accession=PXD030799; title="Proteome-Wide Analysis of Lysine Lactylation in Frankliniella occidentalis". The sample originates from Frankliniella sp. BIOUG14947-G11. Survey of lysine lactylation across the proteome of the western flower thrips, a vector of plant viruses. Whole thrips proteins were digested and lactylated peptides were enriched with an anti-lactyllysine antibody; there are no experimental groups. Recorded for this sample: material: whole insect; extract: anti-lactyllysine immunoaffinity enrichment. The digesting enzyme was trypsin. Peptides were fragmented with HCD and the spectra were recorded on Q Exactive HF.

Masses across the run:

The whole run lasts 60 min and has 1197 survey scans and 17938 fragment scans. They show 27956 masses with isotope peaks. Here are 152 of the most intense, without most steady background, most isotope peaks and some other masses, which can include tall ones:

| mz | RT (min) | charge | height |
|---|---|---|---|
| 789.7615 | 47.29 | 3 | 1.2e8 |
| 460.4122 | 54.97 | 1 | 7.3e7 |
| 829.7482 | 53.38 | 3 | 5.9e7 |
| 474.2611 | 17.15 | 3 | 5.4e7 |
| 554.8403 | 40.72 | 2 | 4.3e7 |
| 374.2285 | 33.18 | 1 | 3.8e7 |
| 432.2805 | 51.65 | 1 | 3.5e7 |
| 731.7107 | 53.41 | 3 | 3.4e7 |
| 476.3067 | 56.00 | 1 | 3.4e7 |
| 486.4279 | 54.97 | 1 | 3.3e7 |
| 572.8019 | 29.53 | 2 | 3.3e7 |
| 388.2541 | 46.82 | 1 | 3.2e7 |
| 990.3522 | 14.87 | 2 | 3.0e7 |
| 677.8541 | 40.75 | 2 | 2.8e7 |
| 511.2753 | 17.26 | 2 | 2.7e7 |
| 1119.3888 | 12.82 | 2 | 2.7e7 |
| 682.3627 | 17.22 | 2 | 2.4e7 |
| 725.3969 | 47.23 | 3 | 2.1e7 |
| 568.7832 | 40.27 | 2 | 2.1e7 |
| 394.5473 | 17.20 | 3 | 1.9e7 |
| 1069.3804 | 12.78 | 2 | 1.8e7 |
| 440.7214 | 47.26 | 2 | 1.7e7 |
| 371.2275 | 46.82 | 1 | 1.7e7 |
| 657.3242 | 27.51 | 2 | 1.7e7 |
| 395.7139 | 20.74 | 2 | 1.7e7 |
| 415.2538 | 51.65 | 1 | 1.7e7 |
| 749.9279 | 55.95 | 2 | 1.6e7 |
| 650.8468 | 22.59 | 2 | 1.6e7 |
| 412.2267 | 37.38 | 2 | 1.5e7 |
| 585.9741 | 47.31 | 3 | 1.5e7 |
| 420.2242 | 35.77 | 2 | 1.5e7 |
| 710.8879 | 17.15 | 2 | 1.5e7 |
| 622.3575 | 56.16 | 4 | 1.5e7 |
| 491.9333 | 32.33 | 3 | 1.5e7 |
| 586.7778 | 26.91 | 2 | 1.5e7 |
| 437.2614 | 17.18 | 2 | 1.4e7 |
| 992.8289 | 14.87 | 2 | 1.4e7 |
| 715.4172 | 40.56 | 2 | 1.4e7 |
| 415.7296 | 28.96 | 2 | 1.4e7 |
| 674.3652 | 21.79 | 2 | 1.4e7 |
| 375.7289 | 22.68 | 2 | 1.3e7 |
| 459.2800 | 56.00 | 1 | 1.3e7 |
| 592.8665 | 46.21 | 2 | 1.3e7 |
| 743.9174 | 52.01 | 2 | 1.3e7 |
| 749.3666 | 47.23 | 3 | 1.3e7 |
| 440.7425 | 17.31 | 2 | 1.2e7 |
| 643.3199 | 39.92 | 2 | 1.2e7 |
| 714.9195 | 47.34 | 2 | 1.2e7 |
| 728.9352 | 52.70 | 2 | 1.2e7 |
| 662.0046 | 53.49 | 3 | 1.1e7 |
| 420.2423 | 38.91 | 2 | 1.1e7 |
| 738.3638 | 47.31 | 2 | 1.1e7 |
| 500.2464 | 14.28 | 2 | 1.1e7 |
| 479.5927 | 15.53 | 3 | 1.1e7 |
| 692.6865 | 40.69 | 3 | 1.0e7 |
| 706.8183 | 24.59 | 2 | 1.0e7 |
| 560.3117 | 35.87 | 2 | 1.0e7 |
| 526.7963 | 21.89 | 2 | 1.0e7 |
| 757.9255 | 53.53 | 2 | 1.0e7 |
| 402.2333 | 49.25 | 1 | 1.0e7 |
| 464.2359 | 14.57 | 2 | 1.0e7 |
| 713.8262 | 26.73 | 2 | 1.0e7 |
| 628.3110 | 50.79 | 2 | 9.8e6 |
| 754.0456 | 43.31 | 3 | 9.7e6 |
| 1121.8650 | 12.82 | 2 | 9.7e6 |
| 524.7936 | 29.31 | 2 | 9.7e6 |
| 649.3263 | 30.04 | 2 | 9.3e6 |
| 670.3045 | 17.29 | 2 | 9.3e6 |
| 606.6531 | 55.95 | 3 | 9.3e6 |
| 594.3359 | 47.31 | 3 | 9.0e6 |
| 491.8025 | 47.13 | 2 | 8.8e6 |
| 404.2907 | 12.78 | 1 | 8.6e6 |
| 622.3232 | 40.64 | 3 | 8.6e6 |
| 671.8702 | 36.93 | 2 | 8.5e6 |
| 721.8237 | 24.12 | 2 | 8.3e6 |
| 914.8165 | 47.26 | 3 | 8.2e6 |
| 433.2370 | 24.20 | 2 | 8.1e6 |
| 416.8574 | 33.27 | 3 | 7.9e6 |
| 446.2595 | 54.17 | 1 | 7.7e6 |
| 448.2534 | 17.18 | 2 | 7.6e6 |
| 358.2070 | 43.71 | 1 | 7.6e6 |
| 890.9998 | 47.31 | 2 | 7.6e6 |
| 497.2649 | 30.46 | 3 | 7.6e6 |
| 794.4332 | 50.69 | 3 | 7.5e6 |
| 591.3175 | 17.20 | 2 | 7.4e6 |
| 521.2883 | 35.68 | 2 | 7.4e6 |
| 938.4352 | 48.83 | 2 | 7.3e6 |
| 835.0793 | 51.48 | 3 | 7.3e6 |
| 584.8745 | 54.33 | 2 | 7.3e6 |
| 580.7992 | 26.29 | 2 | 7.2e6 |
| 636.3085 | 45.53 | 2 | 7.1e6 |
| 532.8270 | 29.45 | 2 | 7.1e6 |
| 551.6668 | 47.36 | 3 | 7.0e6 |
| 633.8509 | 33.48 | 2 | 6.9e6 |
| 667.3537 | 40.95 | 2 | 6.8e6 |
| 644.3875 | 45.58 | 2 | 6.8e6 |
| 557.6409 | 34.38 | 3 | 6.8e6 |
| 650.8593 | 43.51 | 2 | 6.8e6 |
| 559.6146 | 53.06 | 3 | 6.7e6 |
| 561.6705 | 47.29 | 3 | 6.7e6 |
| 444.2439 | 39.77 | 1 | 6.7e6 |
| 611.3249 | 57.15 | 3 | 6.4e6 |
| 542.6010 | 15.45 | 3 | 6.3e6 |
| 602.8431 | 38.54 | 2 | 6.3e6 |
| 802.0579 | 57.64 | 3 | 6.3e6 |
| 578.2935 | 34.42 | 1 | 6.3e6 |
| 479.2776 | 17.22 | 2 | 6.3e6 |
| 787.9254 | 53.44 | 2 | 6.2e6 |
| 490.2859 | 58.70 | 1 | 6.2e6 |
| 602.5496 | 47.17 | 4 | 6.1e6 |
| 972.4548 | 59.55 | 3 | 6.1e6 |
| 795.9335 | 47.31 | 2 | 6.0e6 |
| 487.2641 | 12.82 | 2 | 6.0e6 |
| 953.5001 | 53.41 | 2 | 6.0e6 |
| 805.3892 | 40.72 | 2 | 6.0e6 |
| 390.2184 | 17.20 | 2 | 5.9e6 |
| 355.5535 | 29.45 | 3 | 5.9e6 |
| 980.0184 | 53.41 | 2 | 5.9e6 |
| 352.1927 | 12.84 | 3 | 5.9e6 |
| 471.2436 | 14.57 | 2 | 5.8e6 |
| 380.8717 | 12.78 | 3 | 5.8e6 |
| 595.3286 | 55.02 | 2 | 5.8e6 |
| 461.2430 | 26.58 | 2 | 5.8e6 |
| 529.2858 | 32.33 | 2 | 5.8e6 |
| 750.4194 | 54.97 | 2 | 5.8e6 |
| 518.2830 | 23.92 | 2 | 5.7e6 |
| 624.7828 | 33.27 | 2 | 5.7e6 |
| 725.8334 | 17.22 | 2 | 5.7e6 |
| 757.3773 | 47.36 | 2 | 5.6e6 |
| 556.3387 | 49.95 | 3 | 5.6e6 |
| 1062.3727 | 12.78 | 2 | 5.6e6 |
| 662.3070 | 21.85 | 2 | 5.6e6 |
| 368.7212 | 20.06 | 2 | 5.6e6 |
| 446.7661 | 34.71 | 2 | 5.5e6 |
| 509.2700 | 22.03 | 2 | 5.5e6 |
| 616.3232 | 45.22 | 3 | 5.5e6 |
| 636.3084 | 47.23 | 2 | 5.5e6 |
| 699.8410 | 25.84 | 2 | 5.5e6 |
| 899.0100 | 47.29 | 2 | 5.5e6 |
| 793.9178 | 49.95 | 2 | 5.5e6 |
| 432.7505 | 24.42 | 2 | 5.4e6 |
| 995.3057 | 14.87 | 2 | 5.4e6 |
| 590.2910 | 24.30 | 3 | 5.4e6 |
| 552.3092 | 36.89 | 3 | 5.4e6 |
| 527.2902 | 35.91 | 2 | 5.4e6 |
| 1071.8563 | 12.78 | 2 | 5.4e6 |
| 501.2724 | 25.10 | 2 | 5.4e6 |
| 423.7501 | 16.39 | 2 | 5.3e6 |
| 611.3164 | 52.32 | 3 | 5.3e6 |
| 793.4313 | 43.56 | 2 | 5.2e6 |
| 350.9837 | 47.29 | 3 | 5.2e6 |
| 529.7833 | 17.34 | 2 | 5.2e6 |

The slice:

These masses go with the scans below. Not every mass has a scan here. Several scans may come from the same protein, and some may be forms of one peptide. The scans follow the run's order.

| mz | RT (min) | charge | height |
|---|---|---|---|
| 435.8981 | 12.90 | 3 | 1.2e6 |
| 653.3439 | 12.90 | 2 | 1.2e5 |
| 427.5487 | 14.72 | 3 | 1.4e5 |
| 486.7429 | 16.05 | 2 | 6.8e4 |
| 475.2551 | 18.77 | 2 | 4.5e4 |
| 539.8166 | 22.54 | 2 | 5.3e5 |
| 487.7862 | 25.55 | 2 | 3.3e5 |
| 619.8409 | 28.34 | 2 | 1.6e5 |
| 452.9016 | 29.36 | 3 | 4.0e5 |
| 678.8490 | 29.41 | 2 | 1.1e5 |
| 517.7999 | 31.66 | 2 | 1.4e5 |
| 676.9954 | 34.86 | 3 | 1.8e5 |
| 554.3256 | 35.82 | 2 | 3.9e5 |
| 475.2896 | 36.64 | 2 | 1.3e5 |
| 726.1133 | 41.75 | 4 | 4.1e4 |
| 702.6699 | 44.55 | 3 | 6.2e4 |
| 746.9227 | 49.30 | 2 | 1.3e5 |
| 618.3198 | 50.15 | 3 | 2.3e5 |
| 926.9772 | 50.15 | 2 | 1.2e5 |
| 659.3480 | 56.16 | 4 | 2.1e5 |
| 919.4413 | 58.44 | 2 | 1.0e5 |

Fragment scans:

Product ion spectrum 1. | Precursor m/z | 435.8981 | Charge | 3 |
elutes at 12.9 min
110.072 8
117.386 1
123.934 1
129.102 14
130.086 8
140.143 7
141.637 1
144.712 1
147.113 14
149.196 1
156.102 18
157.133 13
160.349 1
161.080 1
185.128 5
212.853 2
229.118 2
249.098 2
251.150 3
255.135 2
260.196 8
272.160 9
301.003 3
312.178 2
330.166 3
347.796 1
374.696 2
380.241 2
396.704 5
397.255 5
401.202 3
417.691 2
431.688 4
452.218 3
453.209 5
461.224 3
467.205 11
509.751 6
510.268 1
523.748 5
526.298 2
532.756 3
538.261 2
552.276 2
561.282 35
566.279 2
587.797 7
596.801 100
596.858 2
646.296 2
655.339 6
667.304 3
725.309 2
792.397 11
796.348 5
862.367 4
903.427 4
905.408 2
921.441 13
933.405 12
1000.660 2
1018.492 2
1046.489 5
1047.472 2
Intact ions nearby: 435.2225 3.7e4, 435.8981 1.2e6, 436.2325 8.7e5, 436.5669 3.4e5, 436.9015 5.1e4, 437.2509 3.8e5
Fragment matches:
mz,ion
110.072,imm H
129.102,y1-18
130.086,y1-17
147.113,y1
157.133,a2
185.128,b2
251.150,internal HL
260.196,y2
272.160,internal AK[Lactyl]
330.166,internal K[Lactyl]E
396.704,y6(2+)
397.255,y3
401.202,internal AK[Lactyl]E
452.218,y7-18(2+)
461.224,y7(2+)
523.748,b8(2+)
526.298,y4
538.261,internal AK[Lactyl]EH
552.276,y8-18(2+)
561.282,y8(2+)
587.797,y9-18(2+)
596.801,y9(2+)
655.339,y5
792.397,y6
903.427,y7-18
921.441,y7
1018.492,a8
1046.489,b8
Leading candidate: IAK[Lactyl]EHEEHLK
ID confidence: fairly confident, 90%

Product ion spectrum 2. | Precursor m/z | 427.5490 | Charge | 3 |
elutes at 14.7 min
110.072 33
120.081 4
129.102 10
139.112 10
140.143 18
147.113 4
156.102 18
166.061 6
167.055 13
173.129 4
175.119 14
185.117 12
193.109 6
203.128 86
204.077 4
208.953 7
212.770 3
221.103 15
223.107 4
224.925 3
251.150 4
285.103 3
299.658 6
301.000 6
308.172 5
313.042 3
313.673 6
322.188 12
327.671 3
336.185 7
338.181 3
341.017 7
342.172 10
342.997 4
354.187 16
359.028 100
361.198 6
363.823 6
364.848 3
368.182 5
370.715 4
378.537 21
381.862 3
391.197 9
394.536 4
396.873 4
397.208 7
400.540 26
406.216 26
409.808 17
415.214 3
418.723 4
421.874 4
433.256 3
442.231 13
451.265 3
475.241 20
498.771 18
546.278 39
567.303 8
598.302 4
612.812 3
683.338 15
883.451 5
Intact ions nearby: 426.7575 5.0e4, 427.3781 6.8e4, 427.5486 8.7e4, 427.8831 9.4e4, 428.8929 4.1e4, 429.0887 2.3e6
Fragment matches:
mz,ion
110.072,imm H
175.119,y1
221.103,b2-64
285.103,b2
299.658,b4(2+)
342.172,y5(2+)
361.198,y2
368.182,b5(2+)
378.537,y8(3+)
406.216,parent-64(3+)
421.874,parent-17(3+)
442.231,y6(2+)
451.265,internal HLK[Lactyl]
475.241,y3
498.771,y7(2+)
546.278,y4
567.303,y8(2+)
598.302,b4
683.338,y5
883.451,y6
Leading candidate: M[Oxidation]HLK[Lactyl]HANWR
ID confidence: fairly confident, 90%

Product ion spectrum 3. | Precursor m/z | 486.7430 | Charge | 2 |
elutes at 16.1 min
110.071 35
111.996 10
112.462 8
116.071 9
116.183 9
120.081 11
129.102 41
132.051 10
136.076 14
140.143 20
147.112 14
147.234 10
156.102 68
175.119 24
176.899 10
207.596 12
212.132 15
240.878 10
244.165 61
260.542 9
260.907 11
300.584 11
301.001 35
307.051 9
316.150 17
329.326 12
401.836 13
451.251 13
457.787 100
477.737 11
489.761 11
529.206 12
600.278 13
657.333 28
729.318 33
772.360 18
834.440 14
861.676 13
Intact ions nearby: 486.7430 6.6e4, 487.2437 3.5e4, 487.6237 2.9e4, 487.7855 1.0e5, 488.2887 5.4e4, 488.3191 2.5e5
Fragment matches:
mz,ion
110.071,imm H
120.081,imm F
129.102,y1-18
147.112,y1
244.165,y2
316.150,b2
477.737,parent-18(2+)
529.206,internal DFHE
600.278,b4
657.333,y5
729.318,b5
772.360,y6
Leading candidate: K[Lactyl]DFHEPK
ID confidence: fairly confident, 90%

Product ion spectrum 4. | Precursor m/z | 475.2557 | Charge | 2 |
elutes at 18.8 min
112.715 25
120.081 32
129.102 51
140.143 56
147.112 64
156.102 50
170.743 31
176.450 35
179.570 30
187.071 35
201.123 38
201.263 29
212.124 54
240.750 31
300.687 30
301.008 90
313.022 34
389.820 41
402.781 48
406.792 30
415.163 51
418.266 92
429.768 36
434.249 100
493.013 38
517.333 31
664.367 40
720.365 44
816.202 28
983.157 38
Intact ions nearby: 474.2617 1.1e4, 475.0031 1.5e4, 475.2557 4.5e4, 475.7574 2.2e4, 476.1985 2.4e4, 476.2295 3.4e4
Fragment matches:
mz,ion
129.102,y1-18
147.112,y1
187.071,b2
415.163,b4-18
418.266,y3
517.333,y4
664.367,y5
Leading candidate: EGVM[Oxidation]VAK[Lactyl]K
ID confidence: fairly confident, 90%

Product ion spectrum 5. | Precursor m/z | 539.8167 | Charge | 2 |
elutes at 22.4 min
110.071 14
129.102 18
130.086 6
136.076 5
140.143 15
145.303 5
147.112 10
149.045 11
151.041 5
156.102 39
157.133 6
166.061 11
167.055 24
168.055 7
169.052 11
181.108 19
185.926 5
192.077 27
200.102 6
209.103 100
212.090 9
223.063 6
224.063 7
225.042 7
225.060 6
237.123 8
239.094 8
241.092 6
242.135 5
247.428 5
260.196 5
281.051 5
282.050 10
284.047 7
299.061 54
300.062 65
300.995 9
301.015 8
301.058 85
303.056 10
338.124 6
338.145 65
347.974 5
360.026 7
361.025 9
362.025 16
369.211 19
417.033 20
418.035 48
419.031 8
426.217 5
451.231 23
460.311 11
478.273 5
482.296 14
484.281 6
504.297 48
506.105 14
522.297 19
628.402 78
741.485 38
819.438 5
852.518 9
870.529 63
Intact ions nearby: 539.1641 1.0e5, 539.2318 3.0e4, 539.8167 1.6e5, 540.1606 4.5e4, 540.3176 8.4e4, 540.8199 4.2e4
Fragment matches:
mz,ion
110.071,imm H
129.102,y1-18
130.086,y1-17
147.112,y1
181.108,a2
209.103,b2
260.196,y2
369.211,internal PAK[Lactyl]
451.231,b4
460.311,y3
482.296,internal PAK[Lactyl]I
628.402,y5
819.438,b7
852.518,y7-18
870.529,y7
Leading candidate: HALEPAK[Lactyl]IK
ID confidence: leaning, 75%
Could also be: HAELPAK[Lactyl]IK (doubtful, 10%)
The order of two neighbouring residues is in doubt.

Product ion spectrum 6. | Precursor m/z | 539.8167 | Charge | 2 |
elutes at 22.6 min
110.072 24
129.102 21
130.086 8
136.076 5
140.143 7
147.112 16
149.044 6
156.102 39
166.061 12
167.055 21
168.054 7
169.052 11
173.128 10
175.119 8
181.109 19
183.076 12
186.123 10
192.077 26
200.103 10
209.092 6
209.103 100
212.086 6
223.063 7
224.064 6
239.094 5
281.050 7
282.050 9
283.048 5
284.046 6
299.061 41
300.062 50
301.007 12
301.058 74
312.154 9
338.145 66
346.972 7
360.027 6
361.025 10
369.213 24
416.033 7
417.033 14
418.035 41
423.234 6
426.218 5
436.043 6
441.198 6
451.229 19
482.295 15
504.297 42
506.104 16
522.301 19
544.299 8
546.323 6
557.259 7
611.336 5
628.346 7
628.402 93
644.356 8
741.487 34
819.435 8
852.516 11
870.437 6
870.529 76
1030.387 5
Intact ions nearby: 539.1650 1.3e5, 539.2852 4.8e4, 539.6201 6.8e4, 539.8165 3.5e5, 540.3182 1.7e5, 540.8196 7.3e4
Fragment matches:
mz,ion
110.072,imm H
129.102,y1-18
130.086,y1-17
147.112,y1
181.109,a2
209.103,b2
369.213,internal PAK[Lactyl]
423.234,a4
451.229,b4
482.295,internal PAK[Lactyl]I
628.402,y5
819.435,b7
852.516,y7-18
870.529,y7
Leading candidate: HALEPAK[Lactyl]IK
ID confidence: leaning, 65%
Could also be: HAELPAK[Lactyl]IK (doubtful, 20%)
The order of two neighbouring residues is in doubt.

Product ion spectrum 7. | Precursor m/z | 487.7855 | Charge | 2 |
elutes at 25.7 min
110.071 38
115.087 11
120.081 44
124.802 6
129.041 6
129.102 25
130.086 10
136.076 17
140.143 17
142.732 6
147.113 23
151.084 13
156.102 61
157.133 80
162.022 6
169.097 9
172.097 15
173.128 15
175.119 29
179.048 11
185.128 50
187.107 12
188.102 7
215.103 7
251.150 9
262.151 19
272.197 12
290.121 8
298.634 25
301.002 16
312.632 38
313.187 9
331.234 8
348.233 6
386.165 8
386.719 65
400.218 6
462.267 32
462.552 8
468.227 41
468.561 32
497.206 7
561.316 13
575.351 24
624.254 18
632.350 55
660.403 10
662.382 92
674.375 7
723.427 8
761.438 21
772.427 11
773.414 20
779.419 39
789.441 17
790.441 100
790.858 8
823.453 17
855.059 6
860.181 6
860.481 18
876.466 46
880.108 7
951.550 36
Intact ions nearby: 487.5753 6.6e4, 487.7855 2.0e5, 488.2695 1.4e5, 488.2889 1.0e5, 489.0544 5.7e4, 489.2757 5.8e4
Fragment matches:
mz,ion
157.133,a2
175.119,y1
185.128,b2
262.151,y2
313.187,b3
386.719,y6-18(2+)
400.218,b4
462.267,y3
575.351,y4
662.382,y5
772.427,y6-18
773.414,y6-17
790.441,y6
Leading candidate: ALQSLK[Lactyl]SR
ID confidence: fairly confident, 90%

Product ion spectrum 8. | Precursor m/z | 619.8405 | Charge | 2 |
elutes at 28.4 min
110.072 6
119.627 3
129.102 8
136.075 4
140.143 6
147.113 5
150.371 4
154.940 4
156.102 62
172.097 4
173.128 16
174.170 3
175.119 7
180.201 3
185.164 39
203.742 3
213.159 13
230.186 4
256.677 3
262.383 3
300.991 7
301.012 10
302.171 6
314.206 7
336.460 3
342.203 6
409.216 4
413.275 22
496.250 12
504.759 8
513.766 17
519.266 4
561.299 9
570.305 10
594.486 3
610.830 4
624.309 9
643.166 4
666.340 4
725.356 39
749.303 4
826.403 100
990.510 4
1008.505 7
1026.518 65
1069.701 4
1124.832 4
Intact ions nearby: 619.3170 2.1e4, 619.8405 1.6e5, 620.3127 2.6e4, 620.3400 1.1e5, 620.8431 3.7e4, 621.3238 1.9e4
Fragment matches:
mz,ion
175.119,y1
185.164,a2
213.159,b2
302.171,internal K[Lactyl]T
314.206,internal LK[Lactyl]
409.216,y3
413.275,b3
496.250,y4
504.759,y8-18(2+)
513.766,y8(2+)
561.299,y9-18(2+)
570.305,y9(2+)
610.830,parent-18(2+)
624.309,y5
725.356,y6
826.403,y7
1008.505,y8-18
1026.518,y8
Leading candidate: VLK[Lactyl]TTQSSFR
ID confidence: fairly confident, 90%

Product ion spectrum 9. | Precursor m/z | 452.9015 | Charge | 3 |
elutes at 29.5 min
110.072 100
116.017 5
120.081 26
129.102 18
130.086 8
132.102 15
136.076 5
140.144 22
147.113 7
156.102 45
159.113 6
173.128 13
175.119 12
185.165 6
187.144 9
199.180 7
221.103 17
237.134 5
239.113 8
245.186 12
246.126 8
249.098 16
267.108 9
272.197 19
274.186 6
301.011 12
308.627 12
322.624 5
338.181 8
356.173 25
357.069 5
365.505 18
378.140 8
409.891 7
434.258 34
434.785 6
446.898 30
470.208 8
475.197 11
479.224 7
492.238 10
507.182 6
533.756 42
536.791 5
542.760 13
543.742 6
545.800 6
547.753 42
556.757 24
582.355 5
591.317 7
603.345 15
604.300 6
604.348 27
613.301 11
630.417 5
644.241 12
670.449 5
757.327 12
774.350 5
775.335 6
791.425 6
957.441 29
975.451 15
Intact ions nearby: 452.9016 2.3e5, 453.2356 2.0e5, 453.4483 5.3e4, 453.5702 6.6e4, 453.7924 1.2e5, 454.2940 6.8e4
Fragment matches:
mz,ion
110.072,imm H
132.102,y1
239.113,a2
245.186,y2
249.098,b2-18
267.108,b2
322.624,b5-18(2+)
338.181,internal K[Lactyl]H
378.140,b3-18
446.898,parent-18(3+)
479.224,b7-18(2+)
507.182,b4-18
536.791,y8-18(2+)
545.800,y8(2+)
547.753,b8-18(2+)
556.757,b8(2+)
582.355,y4
604.300,b9-18(2+)
613.301,b9(2+)
644.241,b5-18
757.327,b6-18
775.335,b6
957.441,b7-18
975.451,b7
Leading candidate: EHEEHLK[Lactyl]HLL
ID confidence: fairly confident, 90%

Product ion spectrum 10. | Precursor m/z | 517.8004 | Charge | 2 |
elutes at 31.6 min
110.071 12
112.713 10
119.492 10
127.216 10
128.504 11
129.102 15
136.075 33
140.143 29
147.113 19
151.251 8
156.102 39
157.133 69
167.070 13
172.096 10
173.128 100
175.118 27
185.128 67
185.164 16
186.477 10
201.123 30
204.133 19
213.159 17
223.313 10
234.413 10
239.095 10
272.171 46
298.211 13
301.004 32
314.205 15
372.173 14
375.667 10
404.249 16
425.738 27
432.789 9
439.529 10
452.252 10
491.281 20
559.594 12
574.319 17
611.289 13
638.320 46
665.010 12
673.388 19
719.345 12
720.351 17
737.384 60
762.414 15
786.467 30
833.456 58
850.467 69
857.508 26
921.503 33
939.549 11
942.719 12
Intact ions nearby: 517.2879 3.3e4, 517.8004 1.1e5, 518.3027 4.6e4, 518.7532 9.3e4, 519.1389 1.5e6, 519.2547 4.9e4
Fragment matches:
mz,ion
129.102,y1-18
147.113,y1
157.133,a2
185.128,b2
185.164,internal LV-28
204.133,y2
213.159,internal LV
298.211,b3
425.738,y7(2+)
452.252,y8-18(2+)
491.281,y4
574.319,y5-64
638.320,y5
673.388,y6-64
720.351,y6-17
737.384,y6
786.467,y7-64
850.467,y7
857.508,y8-64
921.503,y8
Leading candidate: LALVM[Oxidation]K[Lactyl]SGK
ID confidence: fairly confident, 90%

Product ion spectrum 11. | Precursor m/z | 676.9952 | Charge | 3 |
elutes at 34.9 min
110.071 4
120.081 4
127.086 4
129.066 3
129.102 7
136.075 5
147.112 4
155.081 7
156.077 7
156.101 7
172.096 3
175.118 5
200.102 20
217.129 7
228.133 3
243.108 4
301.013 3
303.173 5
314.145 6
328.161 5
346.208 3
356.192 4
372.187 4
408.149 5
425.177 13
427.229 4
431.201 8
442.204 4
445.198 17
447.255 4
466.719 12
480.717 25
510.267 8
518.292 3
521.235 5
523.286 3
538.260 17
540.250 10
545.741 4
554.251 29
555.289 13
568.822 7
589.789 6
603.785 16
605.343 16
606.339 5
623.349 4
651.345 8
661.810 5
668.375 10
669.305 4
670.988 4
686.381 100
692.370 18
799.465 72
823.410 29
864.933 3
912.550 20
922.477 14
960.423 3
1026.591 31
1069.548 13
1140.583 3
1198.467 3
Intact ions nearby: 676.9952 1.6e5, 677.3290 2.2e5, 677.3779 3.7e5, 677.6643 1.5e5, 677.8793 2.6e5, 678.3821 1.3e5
Fragment matches:
mz,ion
110.071,imm H
120.081,imm F
136.075,imm Y
175.118,y1
303.173,y5(2+)
445.198,b7(2+)
480.717,b8(2+)
545.741,b9-17(2+)
554.251,b9(2+)
603.785,b10(2+)
605.343,y5
669.305,b11(2+)
670.988,parent-18(3+)
692.370,y6
823.410,y7
864.933,y14(2+)
922.477,y8
960.423,b8
1069.548,y9
1140.583,y10
Leading candidate: DGQK[Lactyl]HNHAFVMSPVAYR
ID confidence: leaning, 80%

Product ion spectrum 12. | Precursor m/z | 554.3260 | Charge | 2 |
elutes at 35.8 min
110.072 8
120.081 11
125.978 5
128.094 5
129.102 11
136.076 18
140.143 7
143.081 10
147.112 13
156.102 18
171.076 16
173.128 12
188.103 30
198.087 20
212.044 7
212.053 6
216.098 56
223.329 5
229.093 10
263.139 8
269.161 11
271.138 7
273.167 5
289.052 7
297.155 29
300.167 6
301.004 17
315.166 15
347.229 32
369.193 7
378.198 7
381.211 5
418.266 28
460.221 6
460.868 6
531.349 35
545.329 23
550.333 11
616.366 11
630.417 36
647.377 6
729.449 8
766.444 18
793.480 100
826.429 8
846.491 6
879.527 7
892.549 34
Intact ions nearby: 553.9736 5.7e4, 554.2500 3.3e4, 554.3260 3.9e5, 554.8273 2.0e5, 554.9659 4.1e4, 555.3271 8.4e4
Fragment matches:
mz,ion
129.102,y1-18
136.076,imm Y
147.112,y1
188.103,a2
198.087,b2-18
216.098,b2
263.139,internal VY
297.155,b3-18
315.166,b3
347.229,y2
418.266,y3
460.221,b4-18
531.349,y4
630.417,y5
793.480,y6
892.549,y7
Leading candidate: NTVYVLAK[Lactyl]K
ID confidence: fairly confident, 90%

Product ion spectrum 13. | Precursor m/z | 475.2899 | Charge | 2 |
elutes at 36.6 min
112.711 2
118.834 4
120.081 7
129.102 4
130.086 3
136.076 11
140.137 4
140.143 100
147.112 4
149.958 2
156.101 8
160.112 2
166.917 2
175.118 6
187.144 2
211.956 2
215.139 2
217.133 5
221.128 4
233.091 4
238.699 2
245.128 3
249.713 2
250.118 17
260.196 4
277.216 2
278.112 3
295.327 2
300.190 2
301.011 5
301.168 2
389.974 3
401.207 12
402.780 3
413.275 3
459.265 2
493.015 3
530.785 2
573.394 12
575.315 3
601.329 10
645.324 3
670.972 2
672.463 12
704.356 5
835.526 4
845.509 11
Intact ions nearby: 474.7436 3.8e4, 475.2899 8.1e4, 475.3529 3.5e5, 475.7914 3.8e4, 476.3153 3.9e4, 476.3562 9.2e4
Fragment matches:
mz,ion
129.102,y1-18
130.086,y1-17
136.076,imm Y
147.112,y1
250.118,a2
260.196,y2
278.112,b2
413.275,internal VK[Lactyl]I
573.394,y4
672.463,y5
835.526,y6
Leading candidate: NYVK[Lactyl]ILK
ID confidence: fairly confident, 90%

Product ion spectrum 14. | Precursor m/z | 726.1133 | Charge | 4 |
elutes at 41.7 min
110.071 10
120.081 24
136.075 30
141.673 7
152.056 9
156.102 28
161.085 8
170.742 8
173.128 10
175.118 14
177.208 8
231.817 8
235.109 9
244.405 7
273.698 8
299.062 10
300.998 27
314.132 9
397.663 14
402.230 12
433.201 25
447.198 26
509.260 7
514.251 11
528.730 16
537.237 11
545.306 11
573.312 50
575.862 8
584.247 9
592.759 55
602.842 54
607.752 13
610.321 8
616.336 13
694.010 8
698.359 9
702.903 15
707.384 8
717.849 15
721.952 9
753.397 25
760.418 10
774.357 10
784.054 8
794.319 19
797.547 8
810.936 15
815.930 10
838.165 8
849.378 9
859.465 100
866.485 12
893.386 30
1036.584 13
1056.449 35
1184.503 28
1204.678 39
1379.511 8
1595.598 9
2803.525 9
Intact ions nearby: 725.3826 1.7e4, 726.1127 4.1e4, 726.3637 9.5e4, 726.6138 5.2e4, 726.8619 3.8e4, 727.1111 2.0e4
Fragment matches:
mz,ion
110.071,imm H
120.081,imm F
136.075,imm Y
175.118,y1
314.132,internal PTD
397.663,b7(2+)
402.230,y11(3+)
447.198,b8(2+)
514.251,internal PTDK[Lactyl]
528.730,b9(2+)
545.306,y4
573.312,y15(3+)
584.247,b10-17(2+)
592.759,b10(2+)
602.842,y11(2+)
616.336,y5
702.903,y12(2+)
753.397,y6
760.418,y13(2+)
794.319,b7
810.936,y14(2+)
849.378,b14(2+)
859.465,y15(2+)
866.485,y7
893.386,b8
1036.584,y9
1056.449,b9
1184.503,b10
1204.678,y11
Leading candidate: GGFEHHEVYQPTDK[Lactyl]PAGIIHAQLER
ID confidence: fairly confident, 90%

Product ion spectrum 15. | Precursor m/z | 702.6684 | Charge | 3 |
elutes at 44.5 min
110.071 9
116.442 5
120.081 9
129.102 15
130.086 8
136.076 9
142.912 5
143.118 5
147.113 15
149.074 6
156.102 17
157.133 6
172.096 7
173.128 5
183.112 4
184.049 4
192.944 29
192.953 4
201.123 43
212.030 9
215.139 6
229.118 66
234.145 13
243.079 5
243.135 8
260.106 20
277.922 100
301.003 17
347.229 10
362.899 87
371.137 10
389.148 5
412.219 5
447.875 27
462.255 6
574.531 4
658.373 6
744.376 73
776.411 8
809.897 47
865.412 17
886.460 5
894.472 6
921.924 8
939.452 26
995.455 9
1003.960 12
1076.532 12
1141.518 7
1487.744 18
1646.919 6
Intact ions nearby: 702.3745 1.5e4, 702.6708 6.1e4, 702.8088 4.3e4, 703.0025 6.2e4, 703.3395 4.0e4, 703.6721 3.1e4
Fragment matches:
mz,ion
110.071,imm H
129.102,y1-18
130.086,y1-17
136.076,imm Y
147.113,y1
201.123,a2
229.118,b2
234.145,y2
260.106,internal MQ
347.229,y3
371.137,internal EMQ-18
389.148,internal EMQ
412.219,internal PNK[Lactyl]
462.255,y4
744.376,y12(2+)
776.411,y7
809.897,y13(2+)
865.412,y14-17(2+)
939.452,y15(2+)
995.455,y16-17(2+)
1003.960,y16(2+)
1076.532,y9
1487.744,y12
Leading candidate: VEMQMPNK[Lactyl]HYNSLDLSK
ID confidence: fairly confident, 85%

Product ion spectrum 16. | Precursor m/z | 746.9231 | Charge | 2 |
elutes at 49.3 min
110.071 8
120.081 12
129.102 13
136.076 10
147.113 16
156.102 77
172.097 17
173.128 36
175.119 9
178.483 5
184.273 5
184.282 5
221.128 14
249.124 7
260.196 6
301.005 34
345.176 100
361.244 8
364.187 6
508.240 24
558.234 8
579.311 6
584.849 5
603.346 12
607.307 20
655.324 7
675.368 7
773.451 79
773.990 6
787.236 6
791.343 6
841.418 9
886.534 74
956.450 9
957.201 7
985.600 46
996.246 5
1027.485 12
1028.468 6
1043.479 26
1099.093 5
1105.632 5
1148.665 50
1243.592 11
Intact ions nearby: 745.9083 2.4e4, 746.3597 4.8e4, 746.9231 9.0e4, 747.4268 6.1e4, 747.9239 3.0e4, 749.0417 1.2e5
Fragment matches:
mz,ion
129.102,y1-18
136.076,imm Y
147.113,y1
260.196,y2
345.176,b3
361.244,y3
364.187,internal K[Lactyl]Y
508.240,b4
579.311,a5
603.346,y5
607.307,b5
773.451,y7
886.534,y8
985.600,y9
1148.665,y10
Leading candidate: SGK[Lactyl]YVLGLNQTLK
ID confidence: fairly confident, 90%

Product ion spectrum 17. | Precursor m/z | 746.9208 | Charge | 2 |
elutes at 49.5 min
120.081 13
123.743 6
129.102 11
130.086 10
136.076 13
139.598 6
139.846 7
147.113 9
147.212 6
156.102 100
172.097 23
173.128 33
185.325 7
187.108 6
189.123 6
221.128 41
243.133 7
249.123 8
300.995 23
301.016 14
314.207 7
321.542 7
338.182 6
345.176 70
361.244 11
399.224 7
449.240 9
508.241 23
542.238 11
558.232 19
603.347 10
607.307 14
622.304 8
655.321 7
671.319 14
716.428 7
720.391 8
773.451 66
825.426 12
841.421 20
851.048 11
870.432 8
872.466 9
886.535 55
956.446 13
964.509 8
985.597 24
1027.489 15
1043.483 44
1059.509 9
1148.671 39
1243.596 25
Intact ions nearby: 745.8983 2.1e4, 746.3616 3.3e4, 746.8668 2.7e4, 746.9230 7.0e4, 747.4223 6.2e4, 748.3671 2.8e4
The same precursor as scan 16 and at about the same time. Shared peaks include that scan's b5, y1, y3, y5, y7, y8, y9 and y10.
Fragment matches:
mz,ion
129.102,y1-18
130.086,y1-17
136.076,imm Y
147.113,y1
345.176,b3
361.244,y3
508.241,b4
603.347,y5
607.307,b5
716.428,y6
720.391,b6
773.451,y7
886.535,y8
985.597,y9
1148.671,y10
Leading candidate: SGK[Lactyl]YVLGLNQTLK
ID confidence: fairly confident, 90%

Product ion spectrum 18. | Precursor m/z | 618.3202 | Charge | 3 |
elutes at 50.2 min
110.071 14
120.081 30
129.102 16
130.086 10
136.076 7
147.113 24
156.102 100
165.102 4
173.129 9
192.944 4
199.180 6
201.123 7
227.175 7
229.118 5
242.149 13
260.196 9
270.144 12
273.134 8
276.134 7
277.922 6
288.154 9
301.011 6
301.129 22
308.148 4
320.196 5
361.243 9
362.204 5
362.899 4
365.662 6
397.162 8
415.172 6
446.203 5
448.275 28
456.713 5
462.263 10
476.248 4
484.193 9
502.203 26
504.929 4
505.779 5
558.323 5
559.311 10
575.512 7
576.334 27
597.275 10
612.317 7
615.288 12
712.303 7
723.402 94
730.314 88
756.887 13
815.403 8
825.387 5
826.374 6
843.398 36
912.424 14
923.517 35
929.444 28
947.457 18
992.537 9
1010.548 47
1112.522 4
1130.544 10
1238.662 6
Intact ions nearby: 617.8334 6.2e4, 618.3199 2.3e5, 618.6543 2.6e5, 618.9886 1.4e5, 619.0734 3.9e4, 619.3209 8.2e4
Fragment matches:
mz,ion
110.071,imm H
120.081,imm F
129.102,y1-18
130.086,y1-17
136.076,imm Y
147.113,y1
173.129,internal SL-28
201.123,internal SL
229.118,internal LD
260.196,y2
270.144,internal SK[Lactyl]-18
273.134,a2
276.134,internal FQ
288.154,internal SK[Lactyl]
301.129,b2
308.148,b5(2+)
361.243,y3
362.204,y6(2+)
365.662,b6(2+)
397.162,b3-18
415.172,b3
448.275,y4
456.713,b8-18(2+)
462.263,y7(2+)
476.248,internal K[Lactyl]FQ
484.193,b4-18
502.203,b4
505.779,y8(2+)
558.323,y5-18
559.311,y5-17
576.334,y5
597.275,b5-18
612.317,parent-18(3+)
615.288,b5
712.303,b6-18
723.402,y6
730.314,b6
815.403,a7
825.387,b7-18
826.374,b7-17
843.398,b7
912.424,b8-18
923.517,y7
992.537,y8-18
1010.548,y8
1130.544,b9
1238.662,y10
Leading candidate: HYNSLDLSK[Lactyl]FQSTIK
ID confidence: fairly confident, 90%

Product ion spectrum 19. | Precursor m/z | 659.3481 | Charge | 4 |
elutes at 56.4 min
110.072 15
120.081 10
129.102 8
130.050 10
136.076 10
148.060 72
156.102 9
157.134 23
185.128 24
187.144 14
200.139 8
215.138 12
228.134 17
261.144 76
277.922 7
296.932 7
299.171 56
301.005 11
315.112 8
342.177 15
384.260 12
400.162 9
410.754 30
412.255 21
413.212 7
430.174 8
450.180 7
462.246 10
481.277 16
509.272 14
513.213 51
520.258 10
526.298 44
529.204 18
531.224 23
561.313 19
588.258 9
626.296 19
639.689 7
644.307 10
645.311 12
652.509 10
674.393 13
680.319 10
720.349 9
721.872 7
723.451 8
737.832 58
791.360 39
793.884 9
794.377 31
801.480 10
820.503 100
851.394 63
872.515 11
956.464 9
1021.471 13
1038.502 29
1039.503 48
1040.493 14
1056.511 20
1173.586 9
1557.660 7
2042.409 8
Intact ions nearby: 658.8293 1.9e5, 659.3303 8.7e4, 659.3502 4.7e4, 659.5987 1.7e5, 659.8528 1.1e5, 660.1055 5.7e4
Fragment matches:
mz,ion
110.072,imm H
120.081,imm F
129.102,y1-18
400.162,b3
410.754,y7(2+)
462.246,internal PNLH
529.204,b4
561.313,internal PNLHV
588.258,b9(2+)
674.393,internal PNLHVI
680.319,b11(2+)
723.451,y6
737.832,b12(2+)
794.377,b13(2+)
820.503,y7
851.394,b14(2+)
956.464,b16(2+)
Leading candidate: DFHEPK[Lactyl]HPDLADLNIPNLHVIK
ID confidence: doubtful, 35%

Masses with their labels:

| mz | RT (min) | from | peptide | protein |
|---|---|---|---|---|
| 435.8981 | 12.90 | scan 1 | IAK[Lactyl]EHEEHLK | Uncharacterized protein LOC113202931 (A0A6J1RWG4) |
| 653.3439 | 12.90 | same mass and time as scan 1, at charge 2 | IAK[Lactyl]EHEEHLK | Uncharacterized protein LOC113202931 (A0A6J1RWG4) |
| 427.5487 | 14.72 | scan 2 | M[Oxidation]HLK[Lactyl]HANWR | Uncharacterized protein LOC113202931 (A0A6J1RWG4) |
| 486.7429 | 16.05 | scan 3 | K[Lactyl]DFHEPK | 40S ribosomal protein S10 (A0A6J1SEG3) |
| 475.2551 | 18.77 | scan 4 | EGVM[Oxidation]VAK[Lactyl]K | 40S ribosomal protein S10 (A0A6J1SEG3) |
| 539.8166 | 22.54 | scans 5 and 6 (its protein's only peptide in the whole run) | HALEPAK[Lactyl]IK (uncertain) | RNA-directed DNA polymerase (A0AAE1H737), if the peptide is right (rests on one peptide) |
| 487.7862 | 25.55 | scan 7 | ALQSLK[Lactyl]SR | 40S ribosomal protein S10 (A0A6J1SEG3) |
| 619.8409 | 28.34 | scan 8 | VLK[Lactyl]TTQSSFR | Uricase (A0A9C6X6A6) |
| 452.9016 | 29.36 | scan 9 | EHEEHLK[Lactyl]HLL | Uncharacterized protein LOC113202931 (A0A6J1RWG4) |
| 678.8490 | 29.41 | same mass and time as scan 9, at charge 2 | EHEEHLK[Lactyl]HLL | Uncharacterized protein LOC113202931 (A0A6J1RWG4) |
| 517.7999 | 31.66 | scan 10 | LALVM[Oxidation]K[Lactyl]SGK | Large ribosomal subunit protein eL30 (A0A6J1TFW8) |
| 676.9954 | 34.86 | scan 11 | DGQK[Lactyl]HNHAFVMSPVAYR (uncertain) | Uricase (A0A9C6X6A6), if the peptide is right |
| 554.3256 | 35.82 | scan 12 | NTVYVLAK[Lactyl]K | Uricase (A0A9C6X6A6) |
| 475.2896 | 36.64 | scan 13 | NYVK[Lactyl]ILK | Uricase (A0A9C6X6A6) |
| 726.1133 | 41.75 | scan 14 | GGFEHHEVYQPTDK[Lactyl]PAGIIHAQLER | Uricase (A0A9C6X6A6) |
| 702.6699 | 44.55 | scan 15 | VEMQMPNK[Lactyl]HYNSLDLSK | Uricase (A0A9C6X6A6) |
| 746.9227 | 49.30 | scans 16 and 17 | SGK[Lactyl]YVLGLNQTLK | Large ribosomal subunit protein eL30 (A0A6J1TFW8) |
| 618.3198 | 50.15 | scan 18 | HYNSLDLSK[Lactyl]FQSTIK | Uricase (A0A9C6X6A6) |
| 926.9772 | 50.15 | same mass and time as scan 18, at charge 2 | HYNSLDLSK[Lactyl]FQSTIK | Uricase (A0A9C6X6A6) |
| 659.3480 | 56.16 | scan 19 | DFHEPK[Lactyl]HPDLADLNIPNLHVIK (only a guess) | 40S ribosomal protein S10 (A0A6J1SEG3), if the peptide is right |
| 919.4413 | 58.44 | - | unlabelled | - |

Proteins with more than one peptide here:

- Scans 1, 2 and 9: 3 peptides of Uncharacterized protein LOC113202931 (LOC113202931, A0A6J1RWG4, Frankliniella occidentalis). These scans cover residues 28-36 and 74-86 of its 86 residues.
- Scans 3, 4 and 7: 3 peptides of 40S ribosomal protein S10 (LOC113207294, A0A6J1SEG3, Frankliniella occidentalis). These scans cover residues 18-31 and 48-55 of its 161 residues. Scan 19 may belong here too.
- Scans 8, 12, 13, 14, 15 and 18: 6 peptides of Uricase (LOC113216932, A0A9C6X6A6, Frankliniella occidentalis). These scans cover residues 59-65, 108-116, 197-206 and 290-337 of its 356 residues. Scan 11 may belong here too.
- Scans 10, 16 and 17: 2 peptides of Large ribosomal subunit protein eL30 (LOC113216773, A0A6J1TFW8, Frankliniella occidentalis). These scans cover residues 18-36 of its 115 residues.